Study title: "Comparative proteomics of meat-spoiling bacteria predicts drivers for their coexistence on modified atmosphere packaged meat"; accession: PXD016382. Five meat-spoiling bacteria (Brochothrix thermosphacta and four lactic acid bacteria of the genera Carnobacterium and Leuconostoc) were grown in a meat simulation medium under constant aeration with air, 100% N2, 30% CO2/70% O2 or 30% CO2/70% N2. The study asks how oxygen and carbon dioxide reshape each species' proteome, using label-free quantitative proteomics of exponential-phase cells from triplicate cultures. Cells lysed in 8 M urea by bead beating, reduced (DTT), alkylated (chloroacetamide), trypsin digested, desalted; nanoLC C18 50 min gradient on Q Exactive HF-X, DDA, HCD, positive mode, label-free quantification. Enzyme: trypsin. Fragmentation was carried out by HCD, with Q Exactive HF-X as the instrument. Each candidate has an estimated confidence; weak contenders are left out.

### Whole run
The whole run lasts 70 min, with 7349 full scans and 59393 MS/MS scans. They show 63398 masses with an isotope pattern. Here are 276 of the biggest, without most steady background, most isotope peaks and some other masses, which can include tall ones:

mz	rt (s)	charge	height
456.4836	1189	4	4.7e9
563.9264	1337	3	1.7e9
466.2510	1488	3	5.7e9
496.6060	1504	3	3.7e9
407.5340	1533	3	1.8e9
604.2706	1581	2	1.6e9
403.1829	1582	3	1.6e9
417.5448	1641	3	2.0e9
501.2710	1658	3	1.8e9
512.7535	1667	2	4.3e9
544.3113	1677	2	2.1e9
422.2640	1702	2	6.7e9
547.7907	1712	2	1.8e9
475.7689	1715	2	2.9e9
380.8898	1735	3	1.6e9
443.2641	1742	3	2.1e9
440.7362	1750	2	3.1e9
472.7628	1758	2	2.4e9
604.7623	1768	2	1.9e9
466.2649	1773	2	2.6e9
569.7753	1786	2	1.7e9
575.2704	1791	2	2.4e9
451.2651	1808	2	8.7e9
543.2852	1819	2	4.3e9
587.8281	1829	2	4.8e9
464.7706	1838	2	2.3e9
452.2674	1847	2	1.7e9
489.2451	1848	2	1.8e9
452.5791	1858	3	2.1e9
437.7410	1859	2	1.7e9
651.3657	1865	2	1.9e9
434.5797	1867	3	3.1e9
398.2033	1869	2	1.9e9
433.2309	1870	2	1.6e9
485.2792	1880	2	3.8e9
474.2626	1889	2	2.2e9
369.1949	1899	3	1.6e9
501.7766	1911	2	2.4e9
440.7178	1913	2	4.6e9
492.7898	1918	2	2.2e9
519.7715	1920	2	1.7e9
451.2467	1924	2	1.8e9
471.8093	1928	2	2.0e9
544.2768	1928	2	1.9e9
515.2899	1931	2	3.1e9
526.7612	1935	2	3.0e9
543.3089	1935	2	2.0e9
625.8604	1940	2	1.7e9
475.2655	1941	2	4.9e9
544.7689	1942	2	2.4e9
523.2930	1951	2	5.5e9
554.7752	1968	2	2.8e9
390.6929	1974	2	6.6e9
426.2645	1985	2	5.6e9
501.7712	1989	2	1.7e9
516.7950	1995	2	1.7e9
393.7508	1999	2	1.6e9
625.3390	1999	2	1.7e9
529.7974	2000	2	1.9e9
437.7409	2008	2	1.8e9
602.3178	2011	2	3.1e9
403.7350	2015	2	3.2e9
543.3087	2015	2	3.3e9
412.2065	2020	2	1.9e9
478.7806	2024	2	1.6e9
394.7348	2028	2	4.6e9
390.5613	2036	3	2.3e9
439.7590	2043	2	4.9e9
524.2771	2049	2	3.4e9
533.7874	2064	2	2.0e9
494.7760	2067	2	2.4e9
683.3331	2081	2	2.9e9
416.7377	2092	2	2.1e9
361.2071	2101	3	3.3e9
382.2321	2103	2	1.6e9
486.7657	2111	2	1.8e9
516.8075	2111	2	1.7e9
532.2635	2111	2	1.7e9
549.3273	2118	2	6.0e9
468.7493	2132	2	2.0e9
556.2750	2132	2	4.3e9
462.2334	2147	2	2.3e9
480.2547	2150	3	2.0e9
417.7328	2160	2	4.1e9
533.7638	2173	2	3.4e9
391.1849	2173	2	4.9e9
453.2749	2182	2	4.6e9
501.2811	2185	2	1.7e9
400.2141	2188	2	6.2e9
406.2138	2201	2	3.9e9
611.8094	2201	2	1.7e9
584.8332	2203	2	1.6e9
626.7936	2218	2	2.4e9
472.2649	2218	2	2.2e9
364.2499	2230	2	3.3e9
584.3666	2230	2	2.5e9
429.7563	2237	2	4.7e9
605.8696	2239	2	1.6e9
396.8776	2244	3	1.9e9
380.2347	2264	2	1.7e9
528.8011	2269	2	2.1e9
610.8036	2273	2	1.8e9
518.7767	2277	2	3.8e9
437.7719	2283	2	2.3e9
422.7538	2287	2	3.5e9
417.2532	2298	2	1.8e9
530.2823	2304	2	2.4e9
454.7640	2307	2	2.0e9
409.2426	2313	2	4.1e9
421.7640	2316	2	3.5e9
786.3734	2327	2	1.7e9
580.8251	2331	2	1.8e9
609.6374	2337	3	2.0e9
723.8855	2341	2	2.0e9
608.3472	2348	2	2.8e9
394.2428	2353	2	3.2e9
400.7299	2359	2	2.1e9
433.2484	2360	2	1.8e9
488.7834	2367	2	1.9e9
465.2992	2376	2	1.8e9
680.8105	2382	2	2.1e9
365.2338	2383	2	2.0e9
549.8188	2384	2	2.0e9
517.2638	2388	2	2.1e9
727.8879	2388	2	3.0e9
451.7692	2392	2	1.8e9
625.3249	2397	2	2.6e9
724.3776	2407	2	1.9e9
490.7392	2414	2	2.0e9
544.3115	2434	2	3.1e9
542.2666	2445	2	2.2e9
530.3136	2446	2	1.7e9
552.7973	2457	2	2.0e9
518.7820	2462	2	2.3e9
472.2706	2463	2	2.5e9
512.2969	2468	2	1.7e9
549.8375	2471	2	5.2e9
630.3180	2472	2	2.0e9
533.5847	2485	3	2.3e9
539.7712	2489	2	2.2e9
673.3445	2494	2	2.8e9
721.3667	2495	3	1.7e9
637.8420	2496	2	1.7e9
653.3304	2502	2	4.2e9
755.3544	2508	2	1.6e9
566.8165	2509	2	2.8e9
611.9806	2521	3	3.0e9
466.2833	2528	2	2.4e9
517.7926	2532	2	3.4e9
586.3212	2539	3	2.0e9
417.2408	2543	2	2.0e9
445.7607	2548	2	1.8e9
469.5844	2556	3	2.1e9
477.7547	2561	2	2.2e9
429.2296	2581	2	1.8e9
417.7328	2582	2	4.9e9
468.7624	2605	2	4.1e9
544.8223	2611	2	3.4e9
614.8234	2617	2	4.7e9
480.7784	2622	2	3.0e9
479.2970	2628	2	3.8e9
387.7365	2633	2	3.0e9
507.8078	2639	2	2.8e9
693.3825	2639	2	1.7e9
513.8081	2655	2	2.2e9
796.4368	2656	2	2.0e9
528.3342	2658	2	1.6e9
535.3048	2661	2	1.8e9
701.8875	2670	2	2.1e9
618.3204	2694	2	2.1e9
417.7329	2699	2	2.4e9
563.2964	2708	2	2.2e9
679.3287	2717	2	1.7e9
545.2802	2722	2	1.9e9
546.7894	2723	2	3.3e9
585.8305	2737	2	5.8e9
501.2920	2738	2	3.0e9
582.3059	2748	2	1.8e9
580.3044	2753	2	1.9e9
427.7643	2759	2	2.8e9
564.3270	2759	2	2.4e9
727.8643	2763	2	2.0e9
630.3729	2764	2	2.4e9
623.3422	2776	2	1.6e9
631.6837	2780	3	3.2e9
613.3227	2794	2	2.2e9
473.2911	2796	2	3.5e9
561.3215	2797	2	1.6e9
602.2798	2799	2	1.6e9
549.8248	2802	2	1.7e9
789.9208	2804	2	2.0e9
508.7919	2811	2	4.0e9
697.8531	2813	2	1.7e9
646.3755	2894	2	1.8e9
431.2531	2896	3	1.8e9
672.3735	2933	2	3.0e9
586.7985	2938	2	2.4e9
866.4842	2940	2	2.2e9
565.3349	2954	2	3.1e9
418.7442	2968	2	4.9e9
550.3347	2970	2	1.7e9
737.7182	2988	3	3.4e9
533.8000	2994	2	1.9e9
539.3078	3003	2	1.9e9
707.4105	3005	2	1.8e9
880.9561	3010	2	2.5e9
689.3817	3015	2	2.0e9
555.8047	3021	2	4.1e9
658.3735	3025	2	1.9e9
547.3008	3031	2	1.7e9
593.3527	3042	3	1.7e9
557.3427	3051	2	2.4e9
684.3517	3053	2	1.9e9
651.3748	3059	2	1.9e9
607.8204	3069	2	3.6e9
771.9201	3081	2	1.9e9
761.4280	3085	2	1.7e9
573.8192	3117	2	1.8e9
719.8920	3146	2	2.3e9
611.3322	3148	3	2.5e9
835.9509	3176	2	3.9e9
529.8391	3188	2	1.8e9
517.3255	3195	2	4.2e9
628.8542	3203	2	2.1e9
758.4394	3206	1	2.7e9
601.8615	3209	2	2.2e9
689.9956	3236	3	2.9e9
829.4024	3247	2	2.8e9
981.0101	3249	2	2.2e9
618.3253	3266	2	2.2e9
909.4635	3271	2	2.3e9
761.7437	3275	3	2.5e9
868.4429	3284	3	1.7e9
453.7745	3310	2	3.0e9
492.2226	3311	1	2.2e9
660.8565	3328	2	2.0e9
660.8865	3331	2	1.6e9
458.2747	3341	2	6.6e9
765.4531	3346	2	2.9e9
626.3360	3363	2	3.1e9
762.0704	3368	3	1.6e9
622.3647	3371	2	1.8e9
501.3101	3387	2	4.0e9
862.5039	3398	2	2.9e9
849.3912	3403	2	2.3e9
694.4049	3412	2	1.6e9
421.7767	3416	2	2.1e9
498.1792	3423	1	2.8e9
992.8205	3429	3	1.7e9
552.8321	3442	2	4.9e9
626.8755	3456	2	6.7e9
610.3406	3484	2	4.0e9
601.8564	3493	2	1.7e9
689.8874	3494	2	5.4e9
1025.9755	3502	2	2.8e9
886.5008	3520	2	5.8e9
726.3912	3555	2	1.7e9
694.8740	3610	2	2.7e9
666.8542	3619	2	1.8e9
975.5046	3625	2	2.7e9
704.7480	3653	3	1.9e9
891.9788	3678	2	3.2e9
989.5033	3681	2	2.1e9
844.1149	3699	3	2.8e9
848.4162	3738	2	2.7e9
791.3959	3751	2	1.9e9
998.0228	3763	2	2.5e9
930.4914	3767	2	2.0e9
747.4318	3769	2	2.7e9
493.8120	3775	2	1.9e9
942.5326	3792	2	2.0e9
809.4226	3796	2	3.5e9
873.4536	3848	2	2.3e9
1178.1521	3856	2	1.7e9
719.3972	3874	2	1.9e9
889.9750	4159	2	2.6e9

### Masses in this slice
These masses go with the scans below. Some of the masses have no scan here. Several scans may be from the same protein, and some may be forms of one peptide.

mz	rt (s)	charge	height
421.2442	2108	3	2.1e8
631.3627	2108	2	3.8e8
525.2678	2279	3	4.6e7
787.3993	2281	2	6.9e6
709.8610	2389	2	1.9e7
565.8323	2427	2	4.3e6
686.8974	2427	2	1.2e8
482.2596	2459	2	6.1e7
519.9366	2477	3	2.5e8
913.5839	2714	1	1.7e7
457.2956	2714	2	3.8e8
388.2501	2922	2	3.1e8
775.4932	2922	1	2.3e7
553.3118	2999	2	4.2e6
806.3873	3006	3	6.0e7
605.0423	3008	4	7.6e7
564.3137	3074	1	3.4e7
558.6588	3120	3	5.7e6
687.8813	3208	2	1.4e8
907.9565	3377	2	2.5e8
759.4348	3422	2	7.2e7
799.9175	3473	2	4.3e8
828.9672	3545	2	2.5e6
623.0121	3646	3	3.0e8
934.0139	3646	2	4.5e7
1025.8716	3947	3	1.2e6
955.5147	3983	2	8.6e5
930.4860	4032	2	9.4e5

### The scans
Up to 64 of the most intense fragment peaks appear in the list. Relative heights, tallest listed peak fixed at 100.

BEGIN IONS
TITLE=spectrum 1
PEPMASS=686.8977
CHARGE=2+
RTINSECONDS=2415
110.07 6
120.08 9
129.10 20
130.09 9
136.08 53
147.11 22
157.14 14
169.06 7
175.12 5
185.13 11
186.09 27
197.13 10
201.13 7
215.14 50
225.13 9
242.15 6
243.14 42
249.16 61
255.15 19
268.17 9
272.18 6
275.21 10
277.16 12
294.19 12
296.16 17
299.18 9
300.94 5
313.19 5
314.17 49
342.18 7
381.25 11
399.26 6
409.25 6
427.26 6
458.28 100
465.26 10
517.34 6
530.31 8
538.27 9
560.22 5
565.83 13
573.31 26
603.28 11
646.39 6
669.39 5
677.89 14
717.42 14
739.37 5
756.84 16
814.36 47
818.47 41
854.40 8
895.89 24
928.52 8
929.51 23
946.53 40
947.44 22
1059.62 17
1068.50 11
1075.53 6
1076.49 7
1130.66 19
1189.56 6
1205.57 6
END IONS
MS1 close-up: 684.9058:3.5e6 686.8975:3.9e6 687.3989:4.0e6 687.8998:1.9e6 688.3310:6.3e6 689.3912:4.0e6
ID: ELAIQTAEELKK (prob. 0.99)
Protein: DEAD-box ATP-dependent RNA helicase CshA (cshA, A0A9Q3XVN4)
Marked peaks: 129.10 is y1-H2O+ | 130.09 is y1-NH3+ | 147.11 is y1+ | 215.14 is a2+ | 225.13 is b2-H2O+ | 243.14 is b2+ | 275.21 is y2+ | 296.16 is b3-H2O+ | 313.19 is internal AIQ | 314.17 is b3+ | 399.26 is a4+ | 409.25 is b4-H2O+ | 427.26 is b4+ | 465.26 is y8-NH3++ | 517.34 is y4+ | 530.31 is y9++ | 565.83 is y10++ | 646.39 is y5+ | 677.89 is precursor-H2O++ | 717.42 is y6+ | 818.47 is y7+ | 928.52 is y8-H2O+ | 929.51 is y8-NH3+ | 946.53 is y8+ | 1059.62 is y9+ | 1130.66 is y10+

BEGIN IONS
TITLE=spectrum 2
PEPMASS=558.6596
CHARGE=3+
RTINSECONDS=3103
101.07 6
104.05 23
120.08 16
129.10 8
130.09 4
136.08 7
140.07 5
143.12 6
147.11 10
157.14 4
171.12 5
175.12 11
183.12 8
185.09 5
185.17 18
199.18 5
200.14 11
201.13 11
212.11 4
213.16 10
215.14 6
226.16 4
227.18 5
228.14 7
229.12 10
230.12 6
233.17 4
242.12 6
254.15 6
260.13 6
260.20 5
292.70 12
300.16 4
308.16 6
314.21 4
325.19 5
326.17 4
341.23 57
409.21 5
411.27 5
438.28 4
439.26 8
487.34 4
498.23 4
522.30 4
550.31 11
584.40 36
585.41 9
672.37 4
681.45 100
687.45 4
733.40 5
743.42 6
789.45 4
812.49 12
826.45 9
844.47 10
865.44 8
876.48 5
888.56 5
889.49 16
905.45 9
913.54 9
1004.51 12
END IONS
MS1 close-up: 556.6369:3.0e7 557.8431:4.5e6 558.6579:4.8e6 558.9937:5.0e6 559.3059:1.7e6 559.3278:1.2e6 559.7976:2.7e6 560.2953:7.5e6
ID: QTLLFSATMPPAIKR (prob. 0.99)
Protein: DEAD-box ATP-dependent RNA helicase CshA (cshA, A0A9Q3XVN4)
Marked peaks: 101.07 is a1+ | 104.05 is M immonium | 120.08 is F immonium | 175.12 is y1+ | 199.18 is internal LL-CO | 200.14 is y3-NH3++ | 212.11 is b2-H2O+ | 215.14 is internal TL | 227.18 is internal LL | 230.12 is b2+ | 242.12 is internal SAT-H2O | 260.13 is internal SAT | 292.70 is y5++ | 325.19 is b3-H2O+ | 326.17 is b3-NH3+ | 341.23 is y6++ | 438.28 is b4-H2O+ | 439.26 is b4-NH3+ | 487.34 is y4+ | 584.40 is y5+ | 672.37 is b6-H2O+ | 681.45 is y6+ | 743.42 is b7-H2O+ | 812.49 is y7+ | 844.47 is b8-H2O+ | 913.54 is y8+

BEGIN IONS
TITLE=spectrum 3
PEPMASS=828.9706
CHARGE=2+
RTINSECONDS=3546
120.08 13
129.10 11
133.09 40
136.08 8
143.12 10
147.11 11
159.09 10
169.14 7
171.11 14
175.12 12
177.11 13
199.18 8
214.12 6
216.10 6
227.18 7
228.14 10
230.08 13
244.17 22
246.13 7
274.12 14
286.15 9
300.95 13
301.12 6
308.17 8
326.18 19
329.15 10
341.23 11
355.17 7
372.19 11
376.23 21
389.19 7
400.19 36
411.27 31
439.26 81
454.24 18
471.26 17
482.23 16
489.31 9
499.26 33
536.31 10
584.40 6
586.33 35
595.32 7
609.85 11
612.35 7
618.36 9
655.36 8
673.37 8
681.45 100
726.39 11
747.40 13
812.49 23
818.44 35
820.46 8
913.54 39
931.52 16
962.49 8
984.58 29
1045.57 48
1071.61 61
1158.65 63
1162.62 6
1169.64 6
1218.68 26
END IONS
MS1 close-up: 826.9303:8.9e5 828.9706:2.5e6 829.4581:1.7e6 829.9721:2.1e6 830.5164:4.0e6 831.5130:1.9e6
Relative to scan 2, the neutral mass is about 17.03 Da lighter. Shared peaks include that scan's y1+, y5+, y6+, y7+ and y8+.
ID: [Gln->pyro-Glu]-QTLLFSATMPPAIKR (prob. 0.99)
Protein: DEAD-box ATP-dependent RNA helicase CshA (cshA, A0A9Q3XVN4)
Marked peaks: 120.08 is F immonium | 175.12 is y1+ | 199.18 is internal LL-CO | 227.18 is internal LL | 308.17 is b3-H2O+ | 326.18 is b3+ | 411.27 is a4+ | 439.26 is b4+ | 536.31 is y10++ | 584.40 is y5+ | 586.33 is b5+ | 609.85 is y11++ | 655.36 is b6-H2O+ | 673.37 is b6+ | 681.45 is y6+ | 726.39 is b7-H2O+ | 812.49 is y7+ | 820.46 is precursor-NH3++ | 913.54 is y8+ | 984.58 is y9+ | 1071.61 is y10+ | 1218.68 is y11+
Probable co-eluting peptide: VADNVINLAEEITQK/2 at m/z 828.95, with 147.11 is y1+ | 171.11 is b2+ | 286.15 is b3+ | 376.23 is y3+ | 400.19 is b4+ | 489.31 is y4+ | 499.26 is b5+ | 618.36 is y5+ | 747.40 is y6+ | 818.44 is y7+ | 931.52 is y8+ | 1045.57 is y9+ | 1158.65 is y10+

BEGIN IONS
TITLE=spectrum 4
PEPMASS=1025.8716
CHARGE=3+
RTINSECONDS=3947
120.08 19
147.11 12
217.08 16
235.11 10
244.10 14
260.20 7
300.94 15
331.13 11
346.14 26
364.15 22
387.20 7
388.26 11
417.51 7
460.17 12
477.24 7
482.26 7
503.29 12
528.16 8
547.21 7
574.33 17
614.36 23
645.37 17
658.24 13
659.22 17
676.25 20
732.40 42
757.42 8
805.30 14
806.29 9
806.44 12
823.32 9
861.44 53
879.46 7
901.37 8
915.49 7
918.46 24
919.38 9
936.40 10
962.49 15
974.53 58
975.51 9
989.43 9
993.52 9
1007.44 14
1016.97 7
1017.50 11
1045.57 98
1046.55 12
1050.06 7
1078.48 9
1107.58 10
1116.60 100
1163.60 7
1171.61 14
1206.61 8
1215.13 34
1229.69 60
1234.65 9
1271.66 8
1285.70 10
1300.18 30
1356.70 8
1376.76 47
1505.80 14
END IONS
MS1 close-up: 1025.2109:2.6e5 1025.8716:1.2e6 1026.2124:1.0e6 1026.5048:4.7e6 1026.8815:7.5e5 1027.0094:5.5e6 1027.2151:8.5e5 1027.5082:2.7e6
ID: FSELGLSQDILDAITTHGYVEATPIQEK (prob. 0.99)
Protein: DEAD-box ATP-dependent RNA helicase CshA (cshA, A0A9Q3XVN4)
Marked peaks: 120.08 is F immonium | 147.11 is y1+ | 235.11 is b2+ | 331.13 is internal SQD | 346.14 is b3-H2O+ | 364.15 is b3+ | 387.20 is y3-NH3+ | 477.24 is b4+ | 614.36 is y5+ | 879.46 is y16++ | 915.49 is y8+ | 993.52 is y18++ | 1050.06 is y19++ | 1107.58 is y20++ | 1171.61 is y21++ | 1206.61 is y22-NH3++ | 1215.13 is y22++ | 1234.65 is y11+ | 1271.66 is y23++ | 1300.18 is y24++ | 1356.70 is y25++

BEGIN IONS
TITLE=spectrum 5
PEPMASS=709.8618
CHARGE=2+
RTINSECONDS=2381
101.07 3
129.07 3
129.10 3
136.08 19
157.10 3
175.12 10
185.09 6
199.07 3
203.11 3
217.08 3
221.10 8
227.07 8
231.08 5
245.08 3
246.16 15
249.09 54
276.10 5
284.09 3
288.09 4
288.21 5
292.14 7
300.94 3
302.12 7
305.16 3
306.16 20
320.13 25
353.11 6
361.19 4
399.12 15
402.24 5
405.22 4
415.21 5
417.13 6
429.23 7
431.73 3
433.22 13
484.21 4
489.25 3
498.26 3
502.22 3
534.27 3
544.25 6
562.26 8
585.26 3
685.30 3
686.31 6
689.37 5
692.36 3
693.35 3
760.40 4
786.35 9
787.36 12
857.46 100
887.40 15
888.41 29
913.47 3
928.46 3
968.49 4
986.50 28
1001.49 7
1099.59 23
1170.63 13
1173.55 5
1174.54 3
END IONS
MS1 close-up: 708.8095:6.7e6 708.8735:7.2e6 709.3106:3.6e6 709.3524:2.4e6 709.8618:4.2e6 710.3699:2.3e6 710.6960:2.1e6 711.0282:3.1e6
ID: M[Oxidation]TALEPASLQDAR (prob. 0.99)
Protein: DEAD-box ATP-dependent RNA helicase CshA (cshA, A0A9Q3XVN4)
Marked peaks: 101.07 is Q immonium | 175.12 is y1+ | 185.09 is b2-CH4SO+ | 221.10 is a2+ | 231.08 is b2-H2O+ | 246.16 is y2+ | 249.09 is b2+ | 292.14 is a3+ | 302.12 is b3-H2O+ | 320.13 is b3+ | 405.22 is a4+ | 415.21 is b4-H2O+ | 429.23 is y8++ | 433.22 is b4+ | 489.25 is y4+ | 498.26 is b5-CH4SO+ | 534.27 is a5+ | 544.25 is b5-H2O+ | 562.26 is b5+ | 689.37 is y6+ | 760.40 is y7+ | 857.46 is y8+ | 968.49 is y9-H2O+ | 986.50 is y9+ | 1099.59 is y10+ | 1170.63 is y11+
Probable co-eluting peptide: EDGDITTTYDMR/2 at m/z 708.81, with 245.08 is b2+ | 306.16 is y2+ | 417.13 is b4+ | 685.30 is y5+ | 786.35 is y6+ | 887.40 is y7+

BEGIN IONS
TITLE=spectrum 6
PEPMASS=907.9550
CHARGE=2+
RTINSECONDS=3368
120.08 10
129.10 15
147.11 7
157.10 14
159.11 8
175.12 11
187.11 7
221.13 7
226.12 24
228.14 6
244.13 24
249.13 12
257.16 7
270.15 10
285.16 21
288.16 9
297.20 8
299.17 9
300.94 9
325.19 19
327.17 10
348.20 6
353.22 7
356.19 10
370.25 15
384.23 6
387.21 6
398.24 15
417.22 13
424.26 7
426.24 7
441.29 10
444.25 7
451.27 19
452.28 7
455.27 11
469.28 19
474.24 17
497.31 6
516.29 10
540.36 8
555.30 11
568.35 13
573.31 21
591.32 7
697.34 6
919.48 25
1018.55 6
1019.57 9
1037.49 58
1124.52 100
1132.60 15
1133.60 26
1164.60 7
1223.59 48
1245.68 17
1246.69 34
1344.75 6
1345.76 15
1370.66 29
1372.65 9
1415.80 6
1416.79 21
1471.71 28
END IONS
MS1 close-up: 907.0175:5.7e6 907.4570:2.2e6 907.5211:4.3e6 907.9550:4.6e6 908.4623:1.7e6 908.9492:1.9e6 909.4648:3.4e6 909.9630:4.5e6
ID: GVSVTFVSPNEMDYLR via the M+1 peak (prob. 0.99)
Protein: DEAD-box ATP-dependent RNA helicase CshA (cshA, A0A9Q3XVN4)
Marked peaks: 120.08 is F immonium | 129.10 is a2+ | 157.10 is b2+ | 159.11 is internal VS-CO | 175.12 is y1+ | 187.11 is internal VS | 221.13 is internal TF-CO | 226.12 is b3-H2O+ | 244.13 is b3+ | 249.13 is internal TF | 270.15 is internal SVT-H2O | 288.16 is internal SVT | 325.19 is b4-H2O+ | 426.24 is b5-H2O+ | 444.25 is b5+ | 451.27 is y3+ | 573.31 is b6-H2O+ | 591.32 is b6+ | 697.34 is y5+ | 1037.49 is y8+ | 1124.52 is y9+ | 1223.59 is y10+ | 1370.66 is y11+ | 1471.71 is y12+

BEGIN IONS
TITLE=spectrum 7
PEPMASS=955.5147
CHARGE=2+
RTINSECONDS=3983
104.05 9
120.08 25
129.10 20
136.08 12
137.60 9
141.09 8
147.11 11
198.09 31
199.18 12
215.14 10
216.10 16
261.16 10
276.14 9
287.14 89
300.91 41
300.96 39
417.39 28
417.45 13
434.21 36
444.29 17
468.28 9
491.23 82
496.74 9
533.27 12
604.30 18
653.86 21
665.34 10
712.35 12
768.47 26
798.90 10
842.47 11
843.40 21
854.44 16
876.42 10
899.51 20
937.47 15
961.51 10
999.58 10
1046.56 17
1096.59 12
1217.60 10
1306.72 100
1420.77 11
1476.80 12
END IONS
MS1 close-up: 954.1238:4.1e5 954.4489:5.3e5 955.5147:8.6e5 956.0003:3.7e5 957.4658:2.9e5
ID: [Carbamyl]-TAAFGLPILEHIDLDNK (prob. 0.90)
Protein: DEAD-box ATP-dependent RNA helicase CshA (cshA, A0A9Q3XVN4)
Marked peaks: 120.08 is F immonium | 129.10 is y1-H2O+ | 147.11 is y1+ | 198.09 is b2-H2O+ | 216.10 is b2+ | 261.16 is y2+ | 276.14 is internal AFG | 287.14 is b3+ | 434.21 is b4+ | 491.23 is b5+ | 604.30 is b6+ | 653.86 is b12++ | 854.44 is y7+ | 1096.59 is y9+ | 1306.72 is b12+ | 1476.80 is y13+

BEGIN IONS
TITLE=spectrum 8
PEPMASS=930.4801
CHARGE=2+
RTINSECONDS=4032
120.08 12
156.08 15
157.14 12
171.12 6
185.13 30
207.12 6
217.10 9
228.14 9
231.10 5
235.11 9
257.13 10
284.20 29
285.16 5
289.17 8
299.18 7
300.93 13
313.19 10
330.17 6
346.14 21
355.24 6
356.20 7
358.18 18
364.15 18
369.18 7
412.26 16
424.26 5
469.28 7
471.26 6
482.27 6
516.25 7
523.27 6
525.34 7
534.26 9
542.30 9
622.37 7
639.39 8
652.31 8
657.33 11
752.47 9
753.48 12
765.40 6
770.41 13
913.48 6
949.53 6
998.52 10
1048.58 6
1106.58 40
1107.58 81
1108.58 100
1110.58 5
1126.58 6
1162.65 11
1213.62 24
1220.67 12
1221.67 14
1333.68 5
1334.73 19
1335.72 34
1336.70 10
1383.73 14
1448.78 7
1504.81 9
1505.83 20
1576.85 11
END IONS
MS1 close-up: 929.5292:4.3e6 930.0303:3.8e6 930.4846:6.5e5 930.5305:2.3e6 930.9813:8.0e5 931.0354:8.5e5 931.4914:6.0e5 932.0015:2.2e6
ID: FSELGLSQDILDAITTH (prob. 0.99)
Protein: DEAD-box ATP-dependent RNA helicase CshA (cshA, A0A9Q3XVN4)
Marked peaks: 120.08 is F immonium | 156.08 is y1+ | 207.12 is a2+ | 217.10 is b2-H2O+ | 235.11 is b2+ | 257.13 is y2+ | 284.20 is internal LGL | 330.17 is internal SEL | 346.14 is b3-H2O+ | 358.18 is y3+ | 364.15 is b3+ | 471.26 is y4+ | 516.25 is b5-H2O+ | 534.26 is b5+ | 542.30 is y5+ | 657.33 is y6+ | 770.41 is y7+ | 998.52 is y9+ | 1108.58 is y10-H2O+ | 1126.58 is y10+ | 1213.62 is y11+ | 1383.73 is y13+

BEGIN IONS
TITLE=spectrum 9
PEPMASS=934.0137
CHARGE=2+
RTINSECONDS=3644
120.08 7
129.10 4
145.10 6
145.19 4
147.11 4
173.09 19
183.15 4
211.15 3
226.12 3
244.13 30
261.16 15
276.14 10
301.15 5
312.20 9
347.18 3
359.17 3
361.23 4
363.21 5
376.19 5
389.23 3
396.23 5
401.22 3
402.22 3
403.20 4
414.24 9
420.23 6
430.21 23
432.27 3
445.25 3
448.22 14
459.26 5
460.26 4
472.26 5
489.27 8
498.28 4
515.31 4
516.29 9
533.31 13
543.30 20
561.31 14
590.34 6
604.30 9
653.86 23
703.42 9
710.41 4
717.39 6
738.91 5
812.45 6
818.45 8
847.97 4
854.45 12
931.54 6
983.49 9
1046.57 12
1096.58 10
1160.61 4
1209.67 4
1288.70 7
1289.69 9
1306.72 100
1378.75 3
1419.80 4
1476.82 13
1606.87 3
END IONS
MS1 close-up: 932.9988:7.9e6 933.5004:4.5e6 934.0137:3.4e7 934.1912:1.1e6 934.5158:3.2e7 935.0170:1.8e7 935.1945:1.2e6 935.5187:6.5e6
Relative to scan 7, the neutral mass is about 43.00 Da lighter. The peaks in common include that scan's y1+, y2+, y7+, y9+ and y13+. Shifted by that mass: that scan's b2+ to 173.09, b3+ to 244.13, b5+ to 448.22, b6+ to 561.31.
ID: TAAFGLPILEHIDLDNK (prob. 0.99)
Protein: DEAD-box ATP-dependent RNA helicase CshA (cshA, A0A9Q3XVN4)
Marked peaks: 120.08 is F immonium | 129.10 is y1-H2O+ | 145.10 is a2+ | 147.11 is y1+ | 173.09 is b2+ | 183.15 is internal LP-CO | 211.15 is internal LP | 226.12 is b3-H2O+ | 244.13 is b3+ | 261.16 is y2+ | 276.14 is internal AFG | 347.18 is internal AAFG | 376.19 is y3+ | 389.23 is internal AFGL | 420.23 is a5+ | 430.21 is b5-H2O+ | 448.22 is b5+ | 489.27 is y4+ | 533.31 is a6+ | 543.30 is b6-H2O+ | 561.31 is b6+ | 590.34 is internal PILEH | 604.30 is y5+ | 653.86 is y11++ | 703.42 is internal PILEHI | 710.41 is y12++ | 717.39 is y6+ | 738.91 is y13++ | 812.45 is y14++ | 847.97 is y15++ | 854.45 is y7+ | 983.49 is y8+ | 1096.58 is y9+ | 1209.67 is y10+ | 1288.70 is y11-H2O+ | 1289.69 is y11-NH3+ | 1306.72 is y11+ | 1378.75 is b13+ | 1419.80 is y12+ | 1476.82 is y13+ | 1606.87 is b15+

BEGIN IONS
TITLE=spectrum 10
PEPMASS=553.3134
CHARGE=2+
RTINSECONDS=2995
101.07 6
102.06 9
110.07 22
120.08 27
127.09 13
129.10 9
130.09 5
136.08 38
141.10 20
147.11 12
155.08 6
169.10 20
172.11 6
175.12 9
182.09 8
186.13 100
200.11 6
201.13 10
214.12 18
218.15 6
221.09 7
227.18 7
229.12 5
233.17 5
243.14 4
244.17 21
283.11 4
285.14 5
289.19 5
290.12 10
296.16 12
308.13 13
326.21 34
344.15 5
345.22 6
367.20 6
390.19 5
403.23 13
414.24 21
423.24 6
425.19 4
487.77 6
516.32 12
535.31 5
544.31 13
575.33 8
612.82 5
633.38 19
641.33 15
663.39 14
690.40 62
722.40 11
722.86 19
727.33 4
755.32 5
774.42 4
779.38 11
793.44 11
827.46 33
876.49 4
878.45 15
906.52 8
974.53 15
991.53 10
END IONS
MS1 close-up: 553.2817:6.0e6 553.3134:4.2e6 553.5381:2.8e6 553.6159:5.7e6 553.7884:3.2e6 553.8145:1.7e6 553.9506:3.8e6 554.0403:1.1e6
ID: QALAFVMTPK (prob. 0.99)
Protein: Ribonuclease M5 (rnmV, A0ABM9V6W6)
Marked peaks: 101.07 is a1+ | 120.08 is F immonium | 129.10 is y1-H2O+ | 130.09 is y1-NH3+ | 147.11 is y1+ | 172.11 is a2+ | 182.09 is b2-H2O+ | 200.11 is b2+ | 244.17 is y2+ | 296.16 is b3-NH3+ | 345.22 is y3+ | 367.20 is b4-NH3+ | 544.31 is precursor-H2O++ | 575.33 is y5+ | 722.40 is y6+ | 793.44 is y7+ | 906.52 is y8+
Probable co-eluting peptide: LGEHNIDVLEGNEQFINAAK/4 at m/z 553.54, with 218.15 is y2+ | 289.19 is y3+ | 403.23 is y4+ | 516.32 is y5+ | 663.39 is y6+ | 779.38 is b7+ | 878.45 is b8+ | 991.53 is b9+

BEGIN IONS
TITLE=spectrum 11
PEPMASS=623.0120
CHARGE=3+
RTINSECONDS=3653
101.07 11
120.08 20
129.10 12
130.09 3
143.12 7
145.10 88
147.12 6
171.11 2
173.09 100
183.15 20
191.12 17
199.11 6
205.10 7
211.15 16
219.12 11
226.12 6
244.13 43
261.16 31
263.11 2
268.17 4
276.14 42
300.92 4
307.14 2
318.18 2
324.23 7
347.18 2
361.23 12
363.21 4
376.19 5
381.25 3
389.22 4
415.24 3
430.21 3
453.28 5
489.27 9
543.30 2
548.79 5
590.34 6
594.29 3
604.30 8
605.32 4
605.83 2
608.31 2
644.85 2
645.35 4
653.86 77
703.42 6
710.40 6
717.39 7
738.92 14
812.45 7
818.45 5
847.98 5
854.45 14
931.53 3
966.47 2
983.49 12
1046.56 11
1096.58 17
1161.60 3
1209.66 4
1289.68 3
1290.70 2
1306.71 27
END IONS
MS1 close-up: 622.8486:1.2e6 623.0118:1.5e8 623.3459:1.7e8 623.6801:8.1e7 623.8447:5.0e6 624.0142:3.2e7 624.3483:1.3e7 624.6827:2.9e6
The same neutral mass as scan 9, in a different charge state and at about the same time. The peaks in common include that scan's y9+, y10+, y11+, y11++, y12++, y13++, y14++ and y15++.
ID: TAAFGLPILEHIDLDNK (prob. 0.99)
Protein: DEAD-box ATP-dependent RNA helicase CshA (cshA, A0A9Q3XVN4)
Marked peaks: 120.08 is F immonium | 129.10 is y1-H2O+ | 130.09 is y1-NH3+ | 143.12 is internal GL-CO | 145.10 is a2+ | 147.12 is y1+ | 171.11 is internal GL | 173.09 is b2+ | 183.15 is internal LP-CO | 191.12 is internal AF-CO | 205.10 is internal FG | 211.15 is internal LP | 219.12 is internal AF | 226.12 is b3-H2O+ | 244.13 is b3+ | 261.16 is y2+ | 268.17 is internal GLP | 276.14 is internal AFG | 318.18 is internal FGL | 324.23 is internal LPI | 347.18 is internal AAFG | 376.19 is y3+ | 381.25 is internal GLPI | 389.22 is internal AFGL | 415.24 is internal FGLP | 430.21 is b5-H2O+ | 453.28 is internal PILE | 489.27 is y4+ | 543.30 is b6-H2O+ | 548.79 is y9++ | 590.34 is internal PILEH | 604.30 is y5+ | 644.85 is y11-H2O++ | 645.35 is y11-NH3++ | 653.86 is y11++ | 703.42 is internal PILEHI | 710.40 is y12++ | 717.39 is y6+ | 738.92 is y13++ | 812.45 is y14++ | 847.98 is y15++ | 854.45 is y7+ | 983.49 is y8+ | 1096.58 is y9+ | 1209.66 is y10+ | 1306.71 is y11+

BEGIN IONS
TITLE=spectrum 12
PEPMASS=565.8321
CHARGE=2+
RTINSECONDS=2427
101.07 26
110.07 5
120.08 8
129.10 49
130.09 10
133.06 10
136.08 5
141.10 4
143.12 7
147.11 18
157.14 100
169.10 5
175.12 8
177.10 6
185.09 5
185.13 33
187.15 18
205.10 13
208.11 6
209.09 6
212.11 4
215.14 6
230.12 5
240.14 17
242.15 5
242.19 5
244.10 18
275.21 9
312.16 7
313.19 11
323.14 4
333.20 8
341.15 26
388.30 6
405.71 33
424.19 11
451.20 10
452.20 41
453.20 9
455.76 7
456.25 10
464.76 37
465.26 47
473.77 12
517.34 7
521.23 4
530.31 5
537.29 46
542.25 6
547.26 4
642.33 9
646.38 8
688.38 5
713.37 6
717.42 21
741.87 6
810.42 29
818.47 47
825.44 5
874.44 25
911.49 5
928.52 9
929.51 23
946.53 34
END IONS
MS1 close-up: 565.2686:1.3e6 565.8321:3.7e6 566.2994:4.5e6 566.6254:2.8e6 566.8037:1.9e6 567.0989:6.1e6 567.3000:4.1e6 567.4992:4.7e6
Compared with scan 1, this peptide measures about 242.13 Da lighter. The two peak together, so the shorter may have broken off the longer in the ion source. Shared peaks include that scan's y1+, y2+, y4+, y5+, y6+, y7+, y8+ and y9++. Shifted by that mass: that scan's b4+ to 185.13 (b2+ here).
ID: AIQTAEELKK (prob. 0.99)
Protein: DEAD-box ATP-dependent RNA helicase CshA (cshA, A0A9Q3XVN4)
Marked peaks: 101.07 is Q immonium | 129.10 is y1-H2O+ | 130.09 is y1-NH3+ | 147.11 is y1+ | 157.14 is a2+ | 185.13 is b2+ | 212.11 is internal QT-H2O | 230.12 is internal QT | 242.15 is internal IQ | 242.19 is internal LK | 275.21 is y2+ | 313.19 is b3+ | 388.30 is y3+ | 464.76 is y8-H2O++ | 465.26 is y8-NH3++ | 473.77 is y8++ | 517.34 is y4+ | 530.31 is y9++ | 646.38 is y5+ | 717.42 is y6+ | 818.47 is y7+ | 928.52 is y8-H2O+ | 929.51 is y8-NH3+ | 946.53 is y8+

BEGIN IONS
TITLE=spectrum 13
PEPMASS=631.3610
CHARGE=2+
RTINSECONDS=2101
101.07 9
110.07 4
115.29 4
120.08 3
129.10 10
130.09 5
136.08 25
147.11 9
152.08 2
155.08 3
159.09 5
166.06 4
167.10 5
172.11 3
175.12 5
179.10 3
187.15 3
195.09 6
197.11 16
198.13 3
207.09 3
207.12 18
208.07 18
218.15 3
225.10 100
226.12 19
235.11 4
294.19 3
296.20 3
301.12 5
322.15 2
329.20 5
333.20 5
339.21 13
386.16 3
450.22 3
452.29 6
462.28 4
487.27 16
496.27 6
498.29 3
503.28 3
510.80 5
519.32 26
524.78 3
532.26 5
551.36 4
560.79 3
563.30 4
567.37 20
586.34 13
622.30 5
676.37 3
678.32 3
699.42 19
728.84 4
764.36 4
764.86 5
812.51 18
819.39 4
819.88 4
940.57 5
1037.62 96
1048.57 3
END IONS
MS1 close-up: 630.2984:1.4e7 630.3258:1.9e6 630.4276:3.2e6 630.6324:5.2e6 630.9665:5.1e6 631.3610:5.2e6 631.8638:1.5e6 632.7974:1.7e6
ID: SHPQILVGTPGR (prob. 0.99)
Protein: DEAD-box ATP-dependent RNA helicase CshA (cshA, A0A9Q3XVN4)
Marked peaks: 101.07 is Q immonium | 110.07 is H immonium | 155.08 is internal PG | 175.12 is y1+ | 197.11 is a2+ | 198.13 is internal PQ-CO | 207.09 is b2-H2O+ | 225.10 is b2+ | 226.12 is internal PQ | 322.15 is b3+ | 329.20 is y3+ | 339.21 is internal PQI | 450.22 is b4+ | 452.29 is internal PQIL | 462.28 is y9-NH3++ | 487.27 is y5+ | 510.80 is y10-NH3++ | 519.32 is y10++ | 551.36 is internal PQILV | 563.30 is b5+ | 586.34 is y6+ | 699.42 is y7+ | 812.51 is y8+ | 940.57 is y9+ | 1037.62 is y10+

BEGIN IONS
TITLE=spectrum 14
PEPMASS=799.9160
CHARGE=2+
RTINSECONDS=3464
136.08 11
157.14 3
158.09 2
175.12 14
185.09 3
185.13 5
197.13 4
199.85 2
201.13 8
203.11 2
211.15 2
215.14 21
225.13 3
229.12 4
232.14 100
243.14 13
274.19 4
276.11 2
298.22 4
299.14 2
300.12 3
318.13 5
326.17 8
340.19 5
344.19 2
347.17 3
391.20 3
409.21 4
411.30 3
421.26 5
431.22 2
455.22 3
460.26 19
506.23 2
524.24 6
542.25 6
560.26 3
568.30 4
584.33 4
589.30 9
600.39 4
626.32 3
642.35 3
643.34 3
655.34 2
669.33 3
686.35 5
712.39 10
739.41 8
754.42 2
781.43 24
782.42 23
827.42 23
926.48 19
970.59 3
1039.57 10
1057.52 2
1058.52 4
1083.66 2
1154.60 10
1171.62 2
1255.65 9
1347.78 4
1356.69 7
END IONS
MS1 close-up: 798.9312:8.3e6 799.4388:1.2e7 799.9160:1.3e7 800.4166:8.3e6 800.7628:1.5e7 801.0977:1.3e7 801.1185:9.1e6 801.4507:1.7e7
ID: ELTTDLVDQYFVR (prob. 0.99)
Protein: DEAD-box ATP-dependent RNA helicase CshA (cshA, A0A9Q3XVN4)
Marked peaks: 136.08 is Y immonium | 158.09 is y1-NH3+ | 175.12 is y1+ | 215.14 is a2+ | 225.13 is b2-H2O+ | 243.14 is b2+ | 274.19 is y2+ | 300.12 is internal TTD-H2O | 318.13 is internal TTD | 326.17 is b3-H2O+ | 344.19 is b3+ | 421.26 is y3+ | 431.22 is internal LTTD | 506.23 is internal VDQY | 542.25 is b5-H2O+ | 560.26 is b5+ | 584.33 is y4+ | 655.34 is b6-H2O+ | 712.39 is y5+ | 827.42 is y6+ | 926.48 is y7+ | 1039.57 is y8+ | 1154.60 is y9+ | 1255.65 is y10+ | 1356.69 is y11+

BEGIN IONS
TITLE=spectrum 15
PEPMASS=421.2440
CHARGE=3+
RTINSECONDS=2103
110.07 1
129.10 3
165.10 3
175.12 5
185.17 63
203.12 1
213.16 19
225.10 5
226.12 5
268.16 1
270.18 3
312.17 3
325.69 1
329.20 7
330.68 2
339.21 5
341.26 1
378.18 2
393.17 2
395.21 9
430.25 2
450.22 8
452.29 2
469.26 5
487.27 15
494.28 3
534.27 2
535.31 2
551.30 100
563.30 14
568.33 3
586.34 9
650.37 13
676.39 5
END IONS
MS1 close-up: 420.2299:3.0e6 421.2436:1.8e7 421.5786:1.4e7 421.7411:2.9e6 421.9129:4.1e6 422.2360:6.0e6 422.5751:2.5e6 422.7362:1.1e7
The same neutral mass as scan 13, in a different charge state and at about the same time. Shared peaks include that scan's b2+, b4+, b5+, y1+, y3+, y5+ and y6+.
ID: SHPQILVGTPGR (prob. 0.99)
Protein: DEAD-box ATP-dependent RNA helicase CshA (cshA, A0A9Q3XVN4)
Marked peaks: 110.07 is H immonium | 165.10 is y3++ | 175.12 is y1+ | 225.10 is b2+ | 270.18 is internal LVG | 312.17 is y3-NH3+ | 329.20 is y3+ | 339.21 is internal PQI | 430.25 is y4+ | 450.22 is b4+ | 452.29 is internal PQIL | 469.26 is y5-H2O+ | 487.27 is y5+ | 535.31 is a5+ | 563.30 is b5+ | 568.33 is y6-H2O+ | 586.34 is y6+ | 676.39 is b6+

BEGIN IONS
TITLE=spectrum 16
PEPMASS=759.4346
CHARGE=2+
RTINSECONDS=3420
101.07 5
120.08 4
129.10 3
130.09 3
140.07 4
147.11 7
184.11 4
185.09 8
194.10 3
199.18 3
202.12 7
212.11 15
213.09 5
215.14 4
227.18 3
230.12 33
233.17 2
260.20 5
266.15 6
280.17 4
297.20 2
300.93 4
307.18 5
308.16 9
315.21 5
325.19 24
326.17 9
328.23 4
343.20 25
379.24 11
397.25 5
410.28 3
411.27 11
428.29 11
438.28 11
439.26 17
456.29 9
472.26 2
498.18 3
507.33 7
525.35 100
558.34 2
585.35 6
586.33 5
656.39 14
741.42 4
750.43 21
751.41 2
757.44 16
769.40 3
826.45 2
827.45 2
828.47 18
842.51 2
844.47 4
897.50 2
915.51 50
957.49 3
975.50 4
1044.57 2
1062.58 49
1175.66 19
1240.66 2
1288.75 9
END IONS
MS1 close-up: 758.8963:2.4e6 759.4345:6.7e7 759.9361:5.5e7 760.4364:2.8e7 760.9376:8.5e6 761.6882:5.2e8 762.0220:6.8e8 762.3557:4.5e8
Relative to scan 2, the neutral mass is about 156.10 Da lighter. Shared peaks include that scan's b2+. Shifted by that mass: that scan's y5+ to 428.29 (y4+ here), y6+ to 525.35 (y5+ here), y7+ to 656.39 (y6+ here), y8+ to 757.44 (y7+ here).
ID: QTLLFSATMPPAIK (prob. 0.99)
Protein: DEAD-box ATP-dependent RNA helicase CshA (cshA, A0A9Q3XVN4)
Marked peaks: 101.07 is a1+ | 120.08 is F immonium | 129.10 is y1-H2O+ | 130.09 is y1-NH3+ | 147.11 is y1+ | 199.18 is internal LL-CO | 202.12 is a2+ | 212.11 is b2-H2O+ | 213.09 is b2-NH3+ | 215.14 is internal TL | 227.18 is internal LL | 230.12 is b2+ | 260.20 is y2+ | 266.15 is internal PPA | 315.21 is a3+ | 325.19 is b3-H2O+ | 326.17 is b3-NH3+ | 328.23 is internal TLL | 343.20 is b3+ | 379.24 is internal PPAI | 410.28 is y4-H2O+ | 411.27 is y4-NH3+ | 428.29 is y4+ | 438.28 is b4-H2O+ | 439.26 is b4-NH3+ | 456.29 is b4+ | 525.35 is y5+ | 586.33 is b5-NH3+ | 656.39 is y6+ | 750.43 is precursor-H2O++ | 757.44 is y7+ | 828.47 is y8+ | 844.47 is b8-H2O+ | 897.50 is y9-H2O+ | 915.51 is y9+ | 975.50 is b9-H2O+ | 1044.57 is y10-H2O+ | 1062.58 is y10+ | 1175.66 is y11+ | 1240.66 is b12-H2O+ | 1288.75 is y12+

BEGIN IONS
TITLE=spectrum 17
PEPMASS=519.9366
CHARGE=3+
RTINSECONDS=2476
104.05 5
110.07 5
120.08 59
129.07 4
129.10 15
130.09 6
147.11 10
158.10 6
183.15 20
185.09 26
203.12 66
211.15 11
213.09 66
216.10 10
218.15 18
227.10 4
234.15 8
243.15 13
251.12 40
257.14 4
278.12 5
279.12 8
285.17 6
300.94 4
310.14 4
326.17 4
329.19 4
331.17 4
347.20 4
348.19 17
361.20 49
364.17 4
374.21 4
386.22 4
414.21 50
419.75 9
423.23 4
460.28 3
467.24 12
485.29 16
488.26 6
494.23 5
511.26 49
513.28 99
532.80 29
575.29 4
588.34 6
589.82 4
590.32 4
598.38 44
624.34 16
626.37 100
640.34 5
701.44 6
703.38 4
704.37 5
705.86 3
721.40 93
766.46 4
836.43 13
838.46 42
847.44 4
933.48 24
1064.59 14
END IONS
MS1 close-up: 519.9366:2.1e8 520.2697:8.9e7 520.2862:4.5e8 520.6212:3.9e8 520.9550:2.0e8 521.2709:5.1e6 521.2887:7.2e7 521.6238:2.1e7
ID: FMTNPEHIQIEAK (prob. 0.99)
Protein: DEAD-box ATP-dependent RNA helicase CshA (cshA, A0A9Q3XVN4)
Marked peaks: 104.05 is M immonium | 110.07 is H immonium | 120.08 is F immonium | 129.10 is y1-H2O+ | 130.09 is y1-NH3+ | 147.11 is y1+ | 218.15 is y2+ | 251.12 is a2+ | 279.12 is b2+ | 329.19 is y3-H2O+ | 347.20 is y3+ | 419.75 is y7++ | 460.28 is y4+ | 532.80 is y9++ | 588.34 is y5+ | 589.82 is y10++ | 590.32 is y10++ isotope | 640.34 is y11++ | 705.86 is y12++ | 1064.59 is y9+
Probable co-eluting peptide: RQEVLPDPIYNSK/3 at m/z 520.29, with 234.15 is y2+ | 285.17 is b2+ | 348.19 is y3+ | 414.21 is b3+ | 511.26 is y4+ | 513.28 is b4+ | 624.34 is y5+ | 626.37 is b5+ | 721.40 is y6+ | 836.43 is y7+ | 838.46 is b7+ | 933.48 is y8+

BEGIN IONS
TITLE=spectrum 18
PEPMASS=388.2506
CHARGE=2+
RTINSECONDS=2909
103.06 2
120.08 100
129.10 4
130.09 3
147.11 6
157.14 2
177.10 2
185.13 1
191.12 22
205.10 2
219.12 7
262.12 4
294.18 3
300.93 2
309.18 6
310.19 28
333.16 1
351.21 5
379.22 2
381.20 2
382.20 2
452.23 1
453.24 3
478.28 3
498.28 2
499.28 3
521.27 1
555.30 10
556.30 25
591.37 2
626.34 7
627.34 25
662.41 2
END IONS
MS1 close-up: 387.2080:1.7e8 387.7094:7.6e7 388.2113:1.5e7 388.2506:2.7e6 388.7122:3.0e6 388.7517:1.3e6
ID: LAIVFGR (prob. 0.99)
Protein: DEAD-box ATP-dependent RNA helicase CshA (cshA, A0A9Q3XVN4)
Marked peaks: 120.08 is F immonium | 157.14 is a2+ | 185.13 is b2+ | 379.22 is y3+ | 478.28 is y4+ | 591.37 is y5+ | 662.41 is y6+
Probable co-eluting peptide: FAGFGFK/2 at m/z 387.21, with 147.11 is y1+ | 219.12 is b2+ | 294.18 is y2+ | 351.21 is y3+ | 498.28 is y4+ | 555.30 is y5+ | 626.34 is y6+

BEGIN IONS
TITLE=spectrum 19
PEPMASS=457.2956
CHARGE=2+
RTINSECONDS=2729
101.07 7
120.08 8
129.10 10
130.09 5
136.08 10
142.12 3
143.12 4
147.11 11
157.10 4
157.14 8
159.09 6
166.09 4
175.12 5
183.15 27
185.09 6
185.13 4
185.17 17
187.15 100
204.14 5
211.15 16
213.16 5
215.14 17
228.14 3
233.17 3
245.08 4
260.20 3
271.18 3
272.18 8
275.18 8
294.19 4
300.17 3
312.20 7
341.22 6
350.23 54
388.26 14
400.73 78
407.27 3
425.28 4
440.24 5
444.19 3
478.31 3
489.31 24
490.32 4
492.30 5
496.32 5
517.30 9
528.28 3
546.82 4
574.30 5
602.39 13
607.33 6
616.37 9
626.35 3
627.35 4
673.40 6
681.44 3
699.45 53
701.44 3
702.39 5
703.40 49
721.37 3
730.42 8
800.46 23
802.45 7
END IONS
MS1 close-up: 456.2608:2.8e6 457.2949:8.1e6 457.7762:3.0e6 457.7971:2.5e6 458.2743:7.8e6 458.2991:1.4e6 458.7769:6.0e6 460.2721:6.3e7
ID: TIPLTLAGK (prob. 0.99)
Protein: DEAD-box ATP-dependent RNA helicase CshA (cshA, A0A9Q3XVN4)
Marked peaks: 129.10 is y1-H2O+ | 130.09 is y1-NH3+ | 147.11 is y1+ | 157.14 is internal LA-CO | 183.15 is internal IP-CO | 185.13 is internal LA | 187.15 is a2+ | 204.14 is y2+ | 211.15 is internal IP | 215.14 is b2+ | 275.18 is y3+ | 294.19 is b3-H2O+ | 312.20 is b3+ | 341.22 is y7-H2O++ | 350.23 is y7++ | 388.26 is y4+ | 407.27 is b4-H2O+ | 425.28 is b4+ | 489.31 is y5+ | 496.32 is internal PLTLA | 602.39 is y6+ | 681.44 is y7-H2O+ | 699.45 is y7+

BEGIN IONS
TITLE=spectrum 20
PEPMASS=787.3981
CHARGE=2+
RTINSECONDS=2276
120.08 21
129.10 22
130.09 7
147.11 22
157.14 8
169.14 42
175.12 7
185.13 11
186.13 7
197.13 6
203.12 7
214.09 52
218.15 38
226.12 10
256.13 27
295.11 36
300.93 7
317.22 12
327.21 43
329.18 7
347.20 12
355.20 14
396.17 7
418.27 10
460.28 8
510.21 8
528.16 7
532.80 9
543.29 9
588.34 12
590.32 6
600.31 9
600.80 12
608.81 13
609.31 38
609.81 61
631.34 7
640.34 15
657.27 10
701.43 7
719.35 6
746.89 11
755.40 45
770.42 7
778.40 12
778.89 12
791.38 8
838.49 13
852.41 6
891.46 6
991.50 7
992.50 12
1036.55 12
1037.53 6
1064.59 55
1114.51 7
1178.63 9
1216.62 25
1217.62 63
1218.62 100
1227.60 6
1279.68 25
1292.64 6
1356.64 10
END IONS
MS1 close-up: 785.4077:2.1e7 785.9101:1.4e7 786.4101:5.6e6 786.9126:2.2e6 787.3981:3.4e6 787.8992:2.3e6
Compared with scan 17, the neutral mass is about 15.99 Da heavier. The peaks in common include scan 17's y1+, y2+, y3+, y4+, y5+, y9+, y9++ and y11++. Shifted by that mass: that scan's b2+ to 295.11.
ID: FM[Oxidation]TNPEHIQIEAK (prob. 0.99)
Protein: DEAD-box ATP-dependent RNA helicase CshA (cshA, A0A9Q3XVN4)
Marked peaks: 120.08 is F immonium | 129.10 is y1-H2O+ | 130.09 is y1-NH3+ | 147.11 is y1+ | 218.15 is y2+ | 295.11 is b2+ | 329.18 is y3-H2O+ | 347.20 is y3+ | 396.17 is b3+ | 460.28 is y4+ | 510.21 is b4+ | 532.80 is y9++ | 588.34 is y5+ | 631.34 is y11-H2O++ | 640.34 is y11++ | 701.43 is y6+ | 755.40 is precursor-CH4SO++ | 778.40 is precursor-H2O++ | 778.89 is precursor-NH3++ | 838.49 is y7+ | 1064.59 is y9+ | 1114.51 is b9+ | 1178.63 is y10+ | 1227.60 is b10+ | 1279.68 is y11+ | 1292.64 is b11-CH4SO+ | 1356.64 is b11+

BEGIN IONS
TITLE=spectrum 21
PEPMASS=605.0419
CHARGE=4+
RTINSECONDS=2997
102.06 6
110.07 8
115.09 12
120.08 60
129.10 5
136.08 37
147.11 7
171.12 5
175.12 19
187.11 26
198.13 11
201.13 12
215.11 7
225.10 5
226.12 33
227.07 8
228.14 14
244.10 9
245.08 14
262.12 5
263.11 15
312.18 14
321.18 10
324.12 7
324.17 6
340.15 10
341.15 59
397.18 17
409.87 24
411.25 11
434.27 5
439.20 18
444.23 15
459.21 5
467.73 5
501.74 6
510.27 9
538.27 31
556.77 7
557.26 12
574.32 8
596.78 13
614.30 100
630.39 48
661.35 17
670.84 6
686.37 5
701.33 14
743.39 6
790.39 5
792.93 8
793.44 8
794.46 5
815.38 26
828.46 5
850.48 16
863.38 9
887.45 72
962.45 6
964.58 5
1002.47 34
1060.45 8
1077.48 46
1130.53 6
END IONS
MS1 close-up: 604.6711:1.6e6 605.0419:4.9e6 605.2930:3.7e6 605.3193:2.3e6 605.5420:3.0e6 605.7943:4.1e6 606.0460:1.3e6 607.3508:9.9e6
ID: DVSHVYNFDIPQDPESYVHR (prob. 0.99)
Protein: DEAD-box ATP-dependent RNA helicase CshA (cshA, A0A9Q3XVN4)
Marked peaks: 102.06 is E immonium | 110.07 is H immonium | 120.08 is F immonium | 136.08 is Y immonium | 175.12 is y1+ | 187.11 is a2+ | 198.13 is internal PQ-CO | 215.11 is b2+ | 225.10 is internal SH | 226.12 is internal PQ | 244.10 is internal QD | 262.12 is internal NF | 263.11 is internal FD | 312.18 is y2+ | 324.17 is internal VSH | 341.15 is internal PQD | 409.87 is y10+++ | 411.25 is y3+ | 439.20 is b4+ | 444.23 is y7++ | 501.74 is y8++ | 510.27 is a5+ | 538.27 is b5+ | 556.77 is y9-H2O++ | 557.26 is y9-NH3++ | 574.32 is y4+ | 614.30 is y10++ | 661.35 is y5+ | 670.84 is y11++ | 701.33 is b6+ | 790.39 is y6+ | 815.38 is b7+ | 887.45 is y7+ | 962.45 is b8+ | 1002.47 is y8+ | 1060.45 is b9-NH3+ | 1077.48 is b9+ | 1130.53 is y9+

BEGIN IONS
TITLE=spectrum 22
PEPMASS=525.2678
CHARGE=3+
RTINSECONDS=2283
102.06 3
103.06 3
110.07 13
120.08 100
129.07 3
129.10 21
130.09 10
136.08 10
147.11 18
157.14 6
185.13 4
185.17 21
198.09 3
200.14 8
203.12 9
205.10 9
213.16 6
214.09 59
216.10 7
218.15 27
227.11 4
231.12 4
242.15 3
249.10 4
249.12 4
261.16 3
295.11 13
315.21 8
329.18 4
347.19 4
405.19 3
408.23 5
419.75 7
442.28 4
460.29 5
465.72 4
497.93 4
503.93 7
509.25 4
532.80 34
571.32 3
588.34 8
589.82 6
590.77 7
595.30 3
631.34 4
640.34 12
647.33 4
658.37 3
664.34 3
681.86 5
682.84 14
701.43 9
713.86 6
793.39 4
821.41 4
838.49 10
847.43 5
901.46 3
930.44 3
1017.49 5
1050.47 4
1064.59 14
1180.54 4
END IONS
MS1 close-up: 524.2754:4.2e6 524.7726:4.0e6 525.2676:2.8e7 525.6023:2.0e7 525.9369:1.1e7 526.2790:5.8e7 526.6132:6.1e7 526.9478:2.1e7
Same neutral mass as scan 20, at another charge and at about the same time. Shared peaks include scan 20's y3+, y4+, y5+, y6+, y7+, y9+, y9++ and y11++.
ID: FM[Oxidation]TNPEHIQIEAK (prob. 0.99)
Protein: DEAD-box ATP-dependent RNA helicase CshA (cshA, A0A9Q3XVN4)
Marked peaks: 102.06 is E immonium | 110.07 is H immonium | 120.08 is F immonium | 129.10 is y1-H2O+ | 130.09 is y1-NH3+ | 147.11 is y1+ | 198.09 is internal TN-H2O | 200.14 is y2-H2O+ | 216.10 is internal TN | 218.15 is y2+ | 227.11 is internal PE | 231.12 is b2-CH4SO+ | 242.15 is internal IQ | 295.11 is b2+ | 329.18 is y3-H2O+ | 347.19 is y3+ | 419.75 is y7++ | 460.29 is y4+ | 503.93 is precursor-CH4SO+++ | 532.80 is y9++ | 571.32 is y5-NH3+ | 588.34 is y5+ | 589.82 is y10++ | 631.34 is y11-H2O++ | 640.34 is y11++ | 681.86 is y12-CH4SO++ | 701.43 is y6+ | 713.86 is y12++ | 838.49 is y7+ | 1064.59 is y9+

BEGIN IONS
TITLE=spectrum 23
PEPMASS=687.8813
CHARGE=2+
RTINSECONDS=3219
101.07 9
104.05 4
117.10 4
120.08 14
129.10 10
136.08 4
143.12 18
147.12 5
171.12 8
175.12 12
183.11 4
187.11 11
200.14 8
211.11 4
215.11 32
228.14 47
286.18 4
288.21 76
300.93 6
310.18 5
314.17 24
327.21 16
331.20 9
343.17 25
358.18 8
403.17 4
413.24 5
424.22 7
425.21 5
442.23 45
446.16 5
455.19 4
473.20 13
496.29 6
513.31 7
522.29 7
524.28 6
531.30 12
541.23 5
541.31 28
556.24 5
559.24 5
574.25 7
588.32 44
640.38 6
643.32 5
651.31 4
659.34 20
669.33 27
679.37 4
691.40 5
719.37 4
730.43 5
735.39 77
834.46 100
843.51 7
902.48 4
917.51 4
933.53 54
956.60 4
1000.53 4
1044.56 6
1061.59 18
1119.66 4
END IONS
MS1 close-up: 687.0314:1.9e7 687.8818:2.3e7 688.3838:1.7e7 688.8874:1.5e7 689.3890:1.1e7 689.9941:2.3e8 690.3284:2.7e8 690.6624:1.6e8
ID: VDVQVVFGGADIR (prob. 0.99)
Protein: DEAD-box ATP-dependent RNA helicase CshA (cshA, A0A9Q3XVN4)
Marked peaks: 101.07 is Q immonium | 120.08 is F immonium | 175.12 is y1+ | 187.11 is a2+ | 200.14 is internal VQ-CO | 215.11 is b2+ | 228.14 is internal VQ | 286.18 is a3+ | 288.21 is y2+ | 314.17 is b3+ | 327.21 is internal VQV | 343.17 is internal DVQ | 424.22 is b4-H2O+ | 425.21 is b4-NH3+ | 442.23 is b4+ | 513.31 is a5+ | 522.29 is y10-H2O++ | 524.28 is b5-NH3+ | 531.30 is y5+ | 541.31 is b5+ | 588.32 is y6+ | 640.38 is b6+ | 679.37 is precursor-NH3++ | 735.39 is y7+ | 834.46 is y8+ | 933.53 is y9+ | 1044.56 is y10-NH3+ | 1061.59 is y10+

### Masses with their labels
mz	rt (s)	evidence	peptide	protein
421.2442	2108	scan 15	SHPQILVGTPGR	cshA
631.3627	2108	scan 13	SHPQILVGTPGR	cshA
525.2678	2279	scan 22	FM[Oxidation]TNPEHIQIEAK	cshA
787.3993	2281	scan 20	FM[Oxidation]TNPEHIQIEAK	cshA
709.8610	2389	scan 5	M[Oxidation]TALEPASLQDAR	cshA
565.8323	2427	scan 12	AIQTAEELKK	cshA
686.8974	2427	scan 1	ELAIQTAEELKK	cshA
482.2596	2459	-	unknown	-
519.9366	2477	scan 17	FMTNPEHIQIEAK	cshA
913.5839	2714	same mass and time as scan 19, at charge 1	TIPLTLAGK	cshA
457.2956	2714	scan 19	TIPLTLAGK	cshA
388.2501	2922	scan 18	LAIVFGR	cshA
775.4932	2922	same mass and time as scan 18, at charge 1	LAIVFGR	cshA
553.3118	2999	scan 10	QALAFVMTPK	rnmV
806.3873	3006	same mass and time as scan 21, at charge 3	DVSHVYNFDIPQDPESYVHR	cshA
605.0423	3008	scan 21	DVSHVYNFDIPQDPESYVHR	cshA
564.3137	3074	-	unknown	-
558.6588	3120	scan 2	QTLLFSATMPPAIKR	cshA
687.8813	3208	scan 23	VDVQVVFGGADIR	cshA
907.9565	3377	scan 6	GVSVTFVSPNEMDYLR via the M+1 peak	cshA
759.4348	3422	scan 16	QTLLFSATMPPAIK	cshA
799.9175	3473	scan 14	ELTTDLVDQYFVR	cshA
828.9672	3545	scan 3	[Gln->pyro-Glu]-QTLLFSATMPPAIKR	cshA
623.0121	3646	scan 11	TAAFGLPILEHIDLDNK	cshA
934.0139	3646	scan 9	TAAFGLPILEHIDLDNK	cshA
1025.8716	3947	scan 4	FSELGLSQDILDAITTHGYVEATPIQEK	cshA
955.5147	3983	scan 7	[Carbamyl]-TAAFGLPILEHIDLDNK	cshA
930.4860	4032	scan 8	FSELGLSQDILDAITTH	cshA

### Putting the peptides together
- Scans 1, 2, 3, 4, 5, 6, 7, 8, 9, 11, 12, 13, 14, 15, 16, 17, 18, 19, 20, 21, 22 and 23: 16 peptides of DEAD-box ATP-dependent RNA helicase CshA (cshA, A0A9Q3XVN4). These scans cover residues 3-39, 52-68, 80-91, 98-110, 118-129, 176-190, 195-220, 241-247, 307-326, 337-352 and 362-374 of its 538 residues.